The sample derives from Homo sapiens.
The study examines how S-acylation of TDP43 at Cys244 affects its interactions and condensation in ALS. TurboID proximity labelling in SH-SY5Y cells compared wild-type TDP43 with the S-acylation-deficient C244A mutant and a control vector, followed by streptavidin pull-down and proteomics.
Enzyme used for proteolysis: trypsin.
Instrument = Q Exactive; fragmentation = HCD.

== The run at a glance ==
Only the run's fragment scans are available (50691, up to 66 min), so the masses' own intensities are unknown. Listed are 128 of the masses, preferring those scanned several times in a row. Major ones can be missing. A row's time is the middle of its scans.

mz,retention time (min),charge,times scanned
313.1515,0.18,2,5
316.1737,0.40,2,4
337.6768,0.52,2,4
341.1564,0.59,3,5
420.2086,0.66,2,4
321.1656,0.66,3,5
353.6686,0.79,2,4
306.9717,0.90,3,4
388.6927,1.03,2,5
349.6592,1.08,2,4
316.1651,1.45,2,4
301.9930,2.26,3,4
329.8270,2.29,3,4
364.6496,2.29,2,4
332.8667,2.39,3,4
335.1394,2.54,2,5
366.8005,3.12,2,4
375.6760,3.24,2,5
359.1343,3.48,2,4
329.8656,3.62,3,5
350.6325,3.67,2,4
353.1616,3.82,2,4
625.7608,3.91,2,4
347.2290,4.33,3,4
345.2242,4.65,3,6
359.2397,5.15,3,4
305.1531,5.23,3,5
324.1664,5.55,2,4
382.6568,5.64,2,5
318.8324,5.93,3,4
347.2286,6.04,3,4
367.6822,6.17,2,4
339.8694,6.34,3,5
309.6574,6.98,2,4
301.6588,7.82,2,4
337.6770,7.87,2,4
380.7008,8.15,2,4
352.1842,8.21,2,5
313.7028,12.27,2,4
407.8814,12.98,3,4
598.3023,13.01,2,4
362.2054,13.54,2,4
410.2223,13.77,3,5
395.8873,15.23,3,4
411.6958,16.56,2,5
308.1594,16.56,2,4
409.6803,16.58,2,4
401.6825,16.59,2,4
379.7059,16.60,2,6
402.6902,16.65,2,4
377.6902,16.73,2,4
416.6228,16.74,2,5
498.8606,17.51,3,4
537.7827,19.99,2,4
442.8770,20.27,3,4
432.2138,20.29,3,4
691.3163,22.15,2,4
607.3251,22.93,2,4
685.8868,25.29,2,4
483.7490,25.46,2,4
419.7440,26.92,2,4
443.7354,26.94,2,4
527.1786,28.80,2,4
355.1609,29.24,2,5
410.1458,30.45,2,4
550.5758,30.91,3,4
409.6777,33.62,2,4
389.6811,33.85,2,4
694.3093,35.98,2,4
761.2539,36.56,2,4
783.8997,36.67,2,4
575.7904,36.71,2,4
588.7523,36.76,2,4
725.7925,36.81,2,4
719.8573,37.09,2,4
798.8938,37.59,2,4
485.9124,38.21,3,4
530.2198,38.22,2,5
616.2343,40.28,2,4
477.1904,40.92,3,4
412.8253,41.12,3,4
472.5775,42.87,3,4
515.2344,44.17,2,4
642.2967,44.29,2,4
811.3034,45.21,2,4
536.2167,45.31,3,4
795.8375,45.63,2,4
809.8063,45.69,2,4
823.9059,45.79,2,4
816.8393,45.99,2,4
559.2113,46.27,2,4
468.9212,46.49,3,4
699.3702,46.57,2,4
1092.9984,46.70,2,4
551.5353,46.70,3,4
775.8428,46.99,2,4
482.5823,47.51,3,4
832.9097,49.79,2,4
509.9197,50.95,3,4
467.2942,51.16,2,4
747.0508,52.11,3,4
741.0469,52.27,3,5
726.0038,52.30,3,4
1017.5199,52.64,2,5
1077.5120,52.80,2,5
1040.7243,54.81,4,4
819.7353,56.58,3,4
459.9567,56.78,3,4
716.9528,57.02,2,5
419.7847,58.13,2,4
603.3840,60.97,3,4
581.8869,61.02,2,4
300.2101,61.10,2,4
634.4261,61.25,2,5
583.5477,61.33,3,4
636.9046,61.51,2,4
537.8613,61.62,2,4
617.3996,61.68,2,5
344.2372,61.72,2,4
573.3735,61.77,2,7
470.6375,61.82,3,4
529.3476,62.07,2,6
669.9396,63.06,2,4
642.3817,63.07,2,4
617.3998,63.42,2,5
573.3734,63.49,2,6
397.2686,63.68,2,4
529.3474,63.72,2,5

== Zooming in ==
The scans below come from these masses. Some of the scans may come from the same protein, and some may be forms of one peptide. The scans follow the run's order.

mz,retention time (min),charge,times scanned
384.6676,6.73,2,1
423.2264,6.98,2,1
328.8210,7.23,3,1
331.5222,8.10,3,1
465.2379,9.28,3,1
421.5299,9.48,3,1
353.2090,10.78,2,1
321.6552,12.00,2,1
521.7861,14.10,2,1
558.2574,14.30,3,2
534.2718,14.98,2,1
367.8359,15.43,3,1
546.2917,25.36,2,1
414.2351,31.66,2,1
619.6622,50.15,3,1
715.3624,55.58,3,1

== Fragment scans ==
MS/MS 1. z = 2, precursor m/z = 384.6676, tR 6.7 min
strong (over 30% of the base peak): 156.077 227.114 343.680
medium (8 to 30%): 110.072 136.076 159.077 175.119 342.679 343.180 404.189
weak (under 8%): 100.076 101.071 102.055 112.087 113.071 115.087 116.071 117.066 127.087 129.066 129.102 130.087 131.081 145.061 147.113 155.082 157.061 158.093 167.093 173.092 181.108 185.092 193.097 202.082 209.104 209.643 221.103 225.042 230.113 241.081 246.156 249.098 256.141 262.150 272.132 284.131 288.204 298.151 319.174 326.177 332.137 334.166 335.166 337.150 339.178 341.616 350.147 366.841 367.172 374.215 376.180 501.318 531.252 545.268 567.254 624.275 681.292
Proposed sequence: SGGYGGDR [very high, 99%]
Fragment ions: {"175.12": "y1 +R", "404.19": "y4 +GGD", "567.25": "y5 +Y", "284.13": "y5^2+", "624.28": "y6 +G", "681.29": "y7 +G", "145.06": "b2 +SG", "202.08": "b3 +G", "158.09": "y1-17", "272.13": "y2-18", "117.07": "a2", "112.09": "imm(R-17)", "136.08": "imm(Y)"}

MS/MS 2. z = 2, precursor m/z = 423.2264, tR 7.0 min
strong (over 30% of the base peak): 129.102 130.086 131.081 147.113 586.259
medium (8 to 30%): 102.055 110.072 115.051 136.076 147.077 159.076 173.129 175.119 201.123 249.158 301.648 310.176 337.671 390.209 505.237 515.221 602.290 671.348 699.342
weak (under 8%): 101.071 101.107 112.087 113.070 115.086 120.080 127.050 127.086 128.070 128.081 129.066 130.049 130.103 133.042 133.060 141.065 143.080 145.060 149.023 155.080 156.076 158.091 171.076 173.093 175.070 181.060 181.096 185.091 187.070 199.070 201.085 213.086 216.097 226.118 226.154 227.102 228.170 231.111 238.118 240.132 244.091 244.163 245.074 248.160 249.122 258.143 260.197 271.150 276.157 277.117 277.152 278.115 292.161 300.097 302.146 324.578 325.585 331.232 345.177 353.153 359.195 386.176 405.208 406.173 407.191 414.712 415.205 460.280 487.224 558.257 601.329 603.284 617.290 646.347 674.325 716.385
Proposed sequence: NRDEAIK [high, 95%]
Fragment ions: {"147.11": "y1 +K", "260.20": "y2 +I", "331.23": "y3 +A", "460.28": "y4 +E", "271.15": "b2 +NR", "386.18": "b3 +D", "515.22": "b4 +E", "586.26": "b5 +A", "699.34": "b6 +I", "129.10": "y1-18", "130.09": "y1-17", "487.22": "a4", "671.35": "a6", "414.71": "precursor-17^2+", "101.11": "imm(K)", "102.06": "imm(E)", "112.09": "imm(R-17)"}

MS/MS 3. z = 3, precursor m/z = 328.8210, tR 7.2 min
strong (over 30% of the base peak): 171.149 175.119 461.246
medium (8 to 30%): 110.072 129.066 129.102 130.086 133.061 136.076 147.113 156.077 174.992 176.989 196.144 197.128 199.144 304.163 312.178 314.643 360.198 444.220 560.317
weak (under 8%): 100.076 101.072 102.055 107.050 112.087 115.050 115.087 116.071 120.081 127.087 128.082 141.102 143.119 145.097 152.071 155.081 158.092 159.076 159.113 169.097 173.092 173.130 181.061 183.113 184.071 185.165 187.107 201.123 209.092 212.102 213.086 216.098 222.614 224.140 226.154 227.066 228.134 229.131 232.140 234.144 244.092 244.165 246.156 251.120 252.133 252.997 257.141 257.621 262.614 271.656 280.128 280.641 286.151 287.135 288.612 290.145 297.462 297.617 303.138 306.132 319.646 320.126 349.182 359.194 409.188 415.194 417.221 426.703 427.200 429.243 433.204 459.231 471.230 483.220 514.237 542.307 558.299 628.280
Proposed sequence: DQINSDHR [very high, 99%]
Fragment ions: {"175.12": "y1 +R", "312.18": "y2 +H", "427.20": "y3 +D", "514.24": "y4 +S", "257.62": "y4^2+", "628.28": "y5 +N", "314.64": "y5^2+", "244.09": "b2 +DQ", "158.09": "y1-17", "306.13": "y5-17^2+", "426.70": "y7-17^2+", "227.07": "b2-17", "216.10": "a2", "101.07": "imm(Q)", "110.07": "imm(H)", "112.09": "imm(R-17)"}

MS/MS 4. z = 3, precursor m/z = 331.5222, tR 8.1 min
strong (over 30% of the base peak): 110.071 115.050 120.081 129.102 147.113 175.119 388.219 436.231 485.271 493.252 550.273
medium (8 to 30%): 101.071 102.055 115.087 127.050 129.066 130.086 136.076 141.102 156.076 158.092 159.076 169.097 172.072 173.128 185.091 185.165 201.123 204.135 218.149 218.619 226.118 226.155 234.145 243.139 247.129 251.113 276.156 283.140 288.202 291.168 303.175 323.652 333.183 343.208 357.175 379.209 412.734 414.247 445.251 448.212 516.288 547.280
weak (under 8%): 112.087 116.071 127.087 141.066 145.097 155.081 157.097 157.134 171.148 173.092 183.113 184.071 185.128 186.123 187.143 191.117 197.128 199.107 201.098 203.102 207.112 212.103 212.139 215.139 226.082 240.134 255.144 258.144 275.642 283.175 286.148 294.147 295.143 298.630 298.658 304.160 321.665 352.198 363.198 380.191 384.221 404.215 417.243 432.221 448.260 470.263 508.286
Proposed sequence: PAGGPKPPSGK [very high, 99%]
Fragment ions: {"147.11": "y1 +K", "204.14": "y2 +G", "291.17": "y3 +S", "388.22": "y4 +P", "485.27": "y5 +P", "243.14": "y5^2+", "384.22": "y8^2+ +GPK", "412.73": "y9^2+ +G", "169.10": "b2 +PA", "226.12": "b3 +G", "283.14": "b4 +G", "380.19": "b5 +P", "508.29": "b6 +K", "303.18": "b7^2+ +P", "129.10": "y1-18", "130.09": "y1-17", "186.12": "y2-18", "141.10": "a2", "255.14": "a4", "352.20": "a5", "212.10": "internal-GGP", "283.18": "internal-GPK"}

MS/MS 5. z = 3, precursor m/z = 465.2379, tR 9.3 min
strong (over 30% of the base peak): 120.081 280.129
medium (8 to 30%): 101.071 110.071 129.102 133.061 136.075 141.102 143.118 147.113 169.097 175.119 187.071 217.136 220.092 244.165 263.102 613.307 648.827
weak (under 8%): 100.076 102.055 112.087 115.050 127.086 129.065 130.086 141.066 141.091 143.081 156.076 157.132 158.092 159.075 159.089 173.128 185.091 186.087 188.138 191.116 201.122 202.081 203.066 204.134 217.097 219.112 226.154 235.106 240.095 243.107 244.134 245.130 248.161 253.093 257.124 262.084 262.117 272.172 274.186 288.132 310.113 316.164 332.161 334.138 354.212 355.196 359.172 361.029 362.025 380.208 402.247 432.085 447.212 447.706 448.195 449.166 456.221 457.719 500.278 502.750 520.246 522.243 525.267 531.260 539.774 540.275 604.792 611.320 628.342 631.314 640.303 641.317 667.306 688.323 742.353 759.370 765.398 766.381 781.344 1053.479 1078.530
Proposed sequence: PAFGQQHQQQPK [very high, 99%]
Fragment ions: {"147.11": "y1 +K", "244.17": "y2 +P", "500.28": "y4 +QQ", "628.34": "y5 +Q", "765.40": "y6 +H", "1078.53": "y9 +GQQ", "539.77": "y9^2+", "613.31": "y10^2+ +F", "648.83": "y11^2+ +A", "169.10": "b2 +PA", "316.16": "b3 +F", "447.71": "b8^2+", "129.10": "y1-18", "130.09": "y1-17", "226.15": "y2-18", "354.21": "y3-18", "355.20": "y3-17", "611.32": "y5-17", "502.75": "y8-17^2+", "531.26": "y9-17^2+", "604.79": "y10-17^2+", "640.30": "y11-17^2+", "141.10": "a2", "522.24": "internal-QQHQ", "101.07": "imm(Q)", "110.07": "imm(H)", "120.08": "imm(F)", "540.28": "y9^2+ 13C"}

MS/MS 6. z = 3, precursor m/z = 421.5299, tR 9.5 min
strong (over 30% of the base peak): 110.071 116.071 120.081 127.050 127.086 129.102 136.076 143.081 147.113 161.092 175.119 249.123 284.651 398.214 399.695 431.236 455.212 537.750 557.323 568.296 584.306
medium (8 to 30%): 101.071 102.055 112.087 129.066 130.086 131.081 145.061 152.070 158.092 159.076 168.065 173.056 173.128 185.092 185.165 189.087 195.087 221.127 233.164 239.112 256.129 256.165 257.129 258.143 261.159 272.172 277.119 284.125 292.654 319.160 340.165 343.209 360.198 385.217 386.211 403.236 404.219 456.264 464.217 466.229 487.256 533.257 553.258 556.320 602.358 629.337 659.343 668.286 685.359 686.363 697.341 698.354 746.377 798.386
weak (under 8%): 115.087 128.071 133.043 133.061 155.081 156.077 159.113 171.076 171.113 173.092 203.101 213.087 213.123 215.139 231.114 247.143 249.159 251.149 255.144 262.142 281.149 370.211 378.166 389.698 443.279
Proposed sequence: STFETEHAGQR [very high, 99%]
Fragment ions: {"175.12": "y1 +R", "360.20": "y3 +GQ", "431.24": "y4 +A", "568.30": "y5 +H", "284.65": "y5^2+", "697.34": "y6 +E", "798.39": "y7 +T", "399.70": "y7^2+", "464.22": "y8^2+ +E", "537.75": "y9^2+ +F", "189.09": "b2 +ST", "158.09": "y1-17", "340.17": "y6-18^2+", "455.21": "y8-18^2+", "171.08": "b2-18", "161.09": "a2", "378.17": "internal-TFE", "101.07": "imm(Q)", "102.06": "imm(E)", "110.07": "imm(H)", "112.09": "imm(R-17)", "120.08": "imm(F)"}

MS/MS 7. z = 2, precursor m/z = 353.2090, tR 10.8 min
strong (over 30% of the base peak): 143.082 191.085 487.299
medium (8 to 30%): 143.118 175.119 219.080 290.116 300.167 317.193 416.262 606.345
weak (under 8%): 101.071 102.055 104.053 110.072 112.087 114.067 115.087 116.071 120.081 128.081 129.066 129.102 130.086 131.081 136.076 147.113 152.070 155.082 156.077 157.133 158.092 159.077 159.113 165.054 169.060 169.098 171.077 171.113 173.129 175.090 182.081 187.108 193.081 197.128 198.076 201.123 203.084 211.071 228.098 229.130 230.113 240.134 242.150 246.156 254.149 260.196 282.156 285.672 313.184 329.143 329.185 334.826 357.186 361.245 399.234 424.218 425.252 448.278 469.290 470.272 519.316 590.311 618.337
Proposed sequence: VSASTLK [high, 90%]
Fragment ions: {"147.11": "y1 +K", "260.20": "y2 +L", "361.25": "y3 +T", "448.28": "y4 +S", "519.32": "y5 +A", "606.35": "y6 +S", "187.11": "b2 +VS", "129.10": "y1-18", "130.09": "y1-17", "169.10": "b2-18", "240.13": "b3-18", "159.11": "a2"}

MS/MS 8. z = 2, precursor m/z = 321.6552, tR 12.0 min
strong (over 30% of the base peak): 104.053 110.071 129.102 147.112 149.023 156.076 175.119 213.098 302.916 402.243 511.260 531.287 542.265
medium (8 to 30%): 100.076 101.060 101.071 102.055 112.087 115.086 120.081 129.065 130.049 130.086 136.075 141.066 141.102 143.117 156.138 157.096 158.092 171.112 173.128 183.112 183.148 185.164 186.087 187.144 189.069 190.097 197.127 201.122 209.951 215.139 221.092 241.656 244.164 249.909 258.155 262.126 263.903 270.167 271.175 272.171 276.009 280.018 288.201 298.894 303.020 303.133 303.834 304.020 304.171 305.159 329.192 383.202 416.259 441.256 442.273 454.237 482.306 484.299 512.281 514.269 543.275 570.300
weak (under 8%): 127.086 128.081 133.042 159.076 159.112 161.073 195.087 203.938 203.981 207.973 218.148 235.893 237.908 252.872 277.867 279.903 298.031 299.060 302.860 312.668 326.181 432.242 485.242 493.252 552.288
Proposed sequence: MGAGLGH [very high, 99%]
Fragment ions: {"156.08": "y1 +H", "213.10": "y2 +G", "326.18": "y3 +L", "383.20": "y4 +G", "454.24": "y5 +A", "511.26": "y6 +G", "189.07": "b2 +MG", "195.09": "y2-18", "161.07": "a2", "186.09": "internal-GAG", "104.05": "imm(M)", "110.07": "imm(H)"}

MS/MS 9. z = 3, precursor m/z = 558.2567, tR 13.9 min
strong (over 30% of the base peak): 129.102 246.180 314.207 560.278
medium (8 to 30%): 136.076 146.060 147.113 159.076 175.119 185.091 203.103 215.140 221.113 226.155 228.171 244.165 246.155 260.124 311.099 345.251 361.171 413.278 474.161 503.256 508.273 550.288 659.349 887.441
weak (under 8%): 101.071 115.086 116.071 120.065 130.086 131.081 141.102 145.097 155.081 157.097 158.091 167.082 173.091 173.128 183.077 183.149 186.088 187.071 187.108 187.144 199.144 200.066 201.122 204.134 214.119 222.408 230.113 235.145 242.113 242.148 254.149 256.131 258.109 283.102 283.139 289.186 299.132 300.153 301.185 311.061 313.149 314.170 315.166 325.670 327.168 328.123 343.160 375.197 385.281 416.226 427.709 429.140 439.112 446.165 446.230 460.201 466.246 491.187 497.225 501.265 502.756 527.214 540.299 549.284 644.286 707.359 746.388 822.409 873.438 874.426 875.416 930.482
Proposed sequence: TAGAVTQC[Carbamidomethyl]YRDM[Oxidation]GAR [very low, 35%]
Fragment ions: {"175.12": "y1 +R", "246.16": "y2 +A", "361.17": "y6^2+", "173.09": "b2 +TA", "230.11": "b3 +G", "501.27": "b6 +AVT", "158.09": "y1-17", "155.08": "b2-18", "283.14": "b4-18", "145.10": "a2", "101.07": "imm(Q)", "136.08": "imm(Y)"}

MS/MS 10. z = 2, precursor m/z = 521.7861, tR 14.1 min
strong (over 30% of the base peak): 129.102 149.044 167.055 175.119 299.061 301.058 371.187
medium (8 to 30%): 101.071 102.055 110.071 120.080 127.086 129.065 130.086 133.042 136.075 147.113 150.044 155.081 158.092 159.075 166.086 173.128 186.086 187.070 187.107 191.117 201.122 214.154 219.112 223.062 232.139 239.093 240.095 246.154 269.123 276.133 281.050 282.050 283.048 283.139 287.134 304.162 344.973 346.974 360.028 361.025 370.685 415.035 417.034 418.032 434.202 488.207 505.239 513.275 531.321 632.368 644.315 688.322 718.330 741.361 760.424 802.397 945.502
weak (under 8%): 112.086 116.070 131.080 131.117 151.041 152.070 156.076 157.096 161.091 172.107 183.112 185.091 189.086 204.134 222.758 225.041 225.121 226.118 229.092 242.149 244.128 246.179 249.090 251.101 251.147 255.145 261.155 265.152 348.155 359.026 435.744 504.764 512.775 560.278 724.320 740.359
Proposed sequence: PGQQTSVIGR [very high, 99%]
Fragment ions: {"175.12": "y1 +R", "232.14": "y2 +G", "531.32": "y5 +SVI", "632.37": "y6 +T", "760.42": "y7 +Q", "945.50": "y9 +GQ", "155.08": "b2 +PG", "283.14": "b3 +Q", "158.09": "y1-17", "435.74": "y8-18^2+", "127.09": "a2", "255.15": "a3", "512.78": "precursor-18^2+", "513.28": "precursor-17^2+", "101.07": "imm(Q)", "112.09": "imm(R-17)"}

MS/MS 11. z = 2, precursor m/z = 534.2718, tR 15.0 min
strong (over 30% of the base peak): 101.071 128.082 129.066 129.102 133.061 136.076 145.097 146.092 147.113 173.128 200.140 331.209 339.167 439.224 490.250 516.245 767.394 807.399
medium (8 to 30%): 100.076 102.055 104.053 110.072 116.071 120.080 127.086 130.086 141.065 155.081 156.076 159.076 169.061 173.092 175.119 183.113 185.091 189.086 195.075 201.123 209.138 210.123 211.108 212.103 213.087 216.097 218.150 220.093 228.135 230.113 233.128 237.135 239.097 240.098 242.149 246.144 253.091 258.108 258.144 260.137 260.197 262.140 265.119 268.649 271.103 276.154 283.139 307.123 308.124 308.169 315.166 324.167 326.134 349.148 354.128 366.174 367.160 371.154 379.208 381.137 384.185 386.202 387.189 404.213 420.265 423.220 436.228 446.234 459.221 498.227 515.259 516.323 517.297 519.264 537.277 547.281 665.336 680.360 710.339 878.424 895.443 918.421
Proposed sequence: ATQSYLQEK [very high, 99%]
Fragment ions: {"147.11": "y1 +K", "276.15": "y2 +E", "404.21": "y3 +Q", "517.30": "y4 +L", "680.36": "y5 +Y", "767.39": "y6 +S", "895.44": "y7 +Q", "173.09": "b2 +AT", "129.10": "y1-18", "130.09": "y1-17", "258.14": "y2-18", "386.20": "y3-18", "387.19": "y3-17", "878.42": "y7-17", "439.22": "y7-18^2+", "155.08": "b2-18", "283.14": "b3-18", "371.15": "b4-17", "145.10": "a2", "101.07": "imm(Q)", "102.06": "imm(E)", "136.08": "imm(Y)"}

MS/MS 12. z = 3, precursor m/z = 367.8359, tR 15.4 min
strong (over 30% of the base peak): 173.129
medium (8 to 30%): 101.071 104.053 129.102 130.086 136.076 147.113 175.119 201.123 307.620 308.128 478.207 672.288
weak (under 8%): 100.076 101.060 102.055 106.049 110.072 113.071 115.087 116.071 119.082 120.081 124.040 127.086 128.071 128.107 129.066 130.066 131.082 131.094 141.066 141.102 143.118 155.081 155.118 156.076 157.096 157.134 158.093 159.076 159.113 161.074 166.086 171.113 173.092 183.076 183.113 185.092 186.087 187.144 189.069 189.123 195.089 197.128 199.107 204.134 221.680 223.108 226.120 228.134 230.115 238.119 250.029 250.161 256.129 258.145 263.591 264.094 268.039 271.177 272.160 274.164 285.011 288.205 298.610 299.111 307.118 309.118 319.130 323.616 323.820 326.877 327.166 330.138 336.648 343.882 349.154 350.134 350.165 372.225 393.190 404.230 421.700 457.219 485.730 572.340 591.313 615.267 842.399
Relative to scan 8, the neutral mass is about 459.19 Da heavier. The peaks in common include that scan's b2. Shifted by that mass: scan 8's y1 to 615.27 (y5 here), y2 to 672.29 (y6 here), y4 to 842.40 (y8 here).
Proposed sequence: MGAGLGHGMDR [very high, 99%]
Fragment ions: {"175.12": "y1 +R", "478.21": "y4 +GMD", "615.27": "y5 +H", "672.29": "y6 +G", "336.65": "y6^2+", "393.19": "y7^2+ +L", "842.40": "y8 +G", "421.70": "y8^2+", "457.22": "y9^2+ +A", "485.73": "y10^2+ +G", "189.07": "b2 +MG", "158.09": "y1-17", "161.07": "a2", "104.05": "imm(M)", "110.07": "imm(H)"}

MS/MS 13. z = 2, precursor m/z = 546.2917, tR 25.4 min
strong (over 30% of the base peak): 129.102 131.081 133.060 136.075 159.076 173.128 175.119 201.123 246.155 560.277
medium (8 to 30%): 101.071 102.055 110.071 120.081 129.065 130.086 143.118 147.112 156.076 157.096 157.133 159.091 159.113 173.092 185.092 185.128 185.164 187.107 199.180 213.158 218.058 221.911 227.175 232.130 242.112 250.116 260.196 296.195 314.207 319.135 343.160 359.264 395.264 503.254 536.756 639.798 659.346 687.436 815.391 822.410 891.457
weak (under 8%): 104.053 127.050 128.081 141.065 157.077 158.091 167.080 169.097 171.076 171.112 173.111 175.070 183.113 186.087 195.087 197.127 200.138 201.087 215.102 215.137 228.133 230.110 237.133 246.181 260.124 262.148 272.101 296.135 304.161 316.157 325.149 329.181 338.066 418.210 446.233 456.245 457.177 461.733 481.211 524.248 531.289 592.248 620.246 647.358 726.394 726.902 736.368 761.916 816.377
Proposed sequence: TVTSATIVYH [low, 55%]
Fragment ions: {"156.08": "y1 +H", "319.14": "y2 +Y", "418.21": "y3 +V", "531.29": "y4 +I", "891.46": "y8", "446.23": "y8^2+", "201.12": "b2 +TV", "183.11": "b2-18", "173.13": "a2", "110.07": "imm(H)", "136.08": "imm(Y)"}

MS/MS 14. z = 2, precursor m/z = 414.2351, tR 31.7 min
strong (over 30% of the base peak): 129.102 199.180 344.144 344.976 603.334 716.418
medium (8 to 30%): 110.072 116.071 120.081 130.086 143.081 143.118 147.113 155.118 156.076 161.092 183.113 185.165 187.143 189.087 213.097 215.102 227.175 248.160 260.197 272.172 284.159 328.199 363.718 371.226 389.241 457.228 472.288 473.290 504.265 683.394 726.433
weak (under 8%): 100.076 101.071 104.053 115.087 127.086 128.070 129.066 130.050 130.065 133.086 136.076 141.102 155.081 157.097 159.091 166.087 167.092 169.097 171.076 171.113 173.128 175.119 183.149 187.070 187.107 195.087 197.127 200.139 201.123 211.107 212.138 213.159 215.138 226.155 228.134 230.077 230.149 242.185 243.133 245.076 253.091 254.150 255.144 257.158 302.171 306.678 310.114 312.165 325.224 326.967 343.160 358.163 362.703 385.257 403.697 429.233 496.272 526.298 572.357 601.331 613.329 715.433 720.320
Proposed sequence: VTTHELK [high, 90%]
Fragment ions: {"147.11": "y1 +K", "260.20": "y2 +L", "389.24": "y3 +E", "526.30": "y4 +H", "201.12": "b2 +VT", "302.17": "b3 +T", "129.10": "y1-18", "130.09": "y1-17", "242.19": "y2-18", "371.23": "y3-18", "183.11": "b2-18", "284.16": "b3-18", "173.13": "a2", "110.07": "imm(H)"}

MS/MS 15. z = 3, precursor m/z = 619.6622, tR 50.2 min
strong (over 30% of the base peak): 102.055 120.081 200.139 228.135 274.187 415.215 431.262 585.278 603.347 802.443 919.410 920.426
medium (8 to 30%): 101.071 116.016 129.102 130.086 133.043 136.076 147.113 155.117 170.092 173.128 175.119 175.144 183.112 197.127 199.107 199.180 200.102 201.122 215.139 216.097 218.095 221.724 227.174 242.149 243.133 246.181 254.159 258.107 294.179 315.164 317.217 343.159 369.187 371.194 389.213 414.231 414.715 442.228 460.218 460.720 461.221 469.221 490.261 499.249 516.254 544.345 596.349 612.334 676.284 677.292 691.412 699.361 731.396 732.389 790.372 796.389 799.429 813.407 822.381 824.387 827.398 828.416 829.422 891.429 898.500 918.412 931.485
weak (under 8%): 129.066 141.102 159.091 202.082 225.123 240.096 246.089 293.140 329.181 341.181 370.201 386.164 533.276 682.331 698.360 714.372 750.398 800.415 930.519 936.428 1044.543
Proposed sequence: IQEQISNLEAQITDVR [very high, 99%]
Fragment ions: {"175.12": "y1 +R", "274.19": "y2 +V", "389.21": "y3 +D", "490.26": "y4 +T", "603.35": "y5 +I", "731.40": "y6 +Q", "802.44": "y7 +A", "931.49": "y8 +E", "242.15": "b2 +IQ", "371.19": "b3 +E", "499.25": "b4 +Q", "612.33": "b5 +I", "699.36": "b6 +S", "813.41": "b7 +N", "714.37": "y6-17", "225.12": "b2-17", "682.33": "b6-17", "796.39": "b7-17", "315.16": "internal-ISN", "329.18": "internal-QIS", "386.16": "internal-QEQ", "414.23": "internal-AQIT", "442.23": "internal-LEAQ", "101.07": "imm(Q)", "102.06": "imm(E)"}

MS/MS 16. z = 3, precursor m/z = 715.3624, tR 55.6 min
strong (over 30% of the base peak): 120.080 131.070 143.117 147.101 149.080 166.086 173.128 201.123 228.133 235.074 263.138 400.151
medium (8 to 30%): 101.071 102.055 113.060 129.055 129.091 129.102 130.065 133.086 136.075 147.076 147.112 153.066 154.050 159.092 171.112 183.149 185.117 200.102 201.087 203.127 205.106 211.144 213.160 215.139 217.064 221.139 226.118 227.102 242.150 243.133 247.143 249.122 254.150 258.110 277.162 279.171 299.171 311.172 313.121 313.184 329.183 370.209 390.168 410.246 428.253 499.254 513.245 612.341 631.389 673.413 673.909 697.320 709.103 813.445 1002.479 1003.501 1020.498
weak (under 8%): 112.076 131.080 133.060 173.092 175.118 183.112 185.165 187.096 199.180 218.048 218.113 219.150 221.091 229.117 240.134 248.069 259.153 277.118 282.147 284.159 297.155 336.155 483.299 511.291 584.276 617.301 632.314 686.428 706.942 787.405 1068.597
Proposed sequence: GIGTVTFEQSIEAVQAISM[Oxidation]F [high, 90%]
Fragment ions: {"166.09": "y1 +F", "313.12": "y2 +M[Oxidation]", "400.15": "y3 +S", "513.25": "y4 +I", "584.28": "y5 +A", "171.11": "b2 +GI", "228.13": "b3 +G", "329.18": "b4 +T", "428.25": "b5 +V", "1020.50": "b10", "249.12": "y2-64", "336.16": "y3-64", "311.17": "b4-18", "410.25": "b5-18", "511.29": "b6-18", "787.41": "b8-18", "1002.48": "b10-18", "143.12": "a2", "299.17": "internal-AVQ", "313.18": "internal-QAI", "370.21": "internal-AVQA", "101.07": "imm(Q)", "102.06": "imm(E)", "120.08": "imm(F)"}

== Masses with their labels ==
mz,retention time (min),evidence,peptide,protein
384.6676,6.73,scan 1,SGGYGGDR,TAF15
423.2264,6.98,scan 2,NRDEAIK,MYH9
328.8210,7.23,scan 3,DQINSDHR,SF3A3
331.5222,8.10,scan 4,PAGGPKPPSGK,CCT8
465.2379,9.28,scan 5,PAFGQQHQQQPK,YLPM1
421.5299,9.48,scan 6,STFETEHAGQR,YLPM1
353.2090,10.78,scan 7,VSASTLK,ZNF638 (or a close relative)
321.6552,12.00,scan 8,MGAGLGH,HNRNPM
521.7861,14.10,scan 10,PGQQTSVIGR,PES1
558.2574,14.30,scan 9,TAGAVTQC[Carbamidomethyl]YRDM[Oxidation]GAR (only a guess),"RPL18A, if the peptide is right"
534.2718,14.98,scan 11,ATQSYLQEK,YLPM1
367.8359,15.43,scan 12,MGAGLGHGMDR,HNRNPM
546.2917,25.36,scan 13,TVTSATIVYH (uncertain),"UPF1, if the peptide is right"
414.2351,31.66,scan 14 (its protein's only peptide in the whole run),VTTHELK,WWP2 (rests on one peptide)
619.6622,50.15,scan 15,IQEQISNLEAQITDVR,"KRT9 (or a close relative), a contaminant"
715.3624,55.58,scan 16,GIGTVTFEQSIEAVQAISM[Oxidation]F,HNRNPM

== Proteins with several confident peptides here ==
- Scans 5, 6 and 11: 3 peptides of YLP motif-containing protein 1 (YLPM1, P49750). These scans cover residues 491-499, 842-853 and 1673-1683 of its 2146 residues.
- Scans 8, 12 and 16: 3 peptides of Heterogeneous nuclear ribonucleoprotein M (HNRNPM, P52272). These scans cover residues 245-264 and 419-429 of its 730 residues.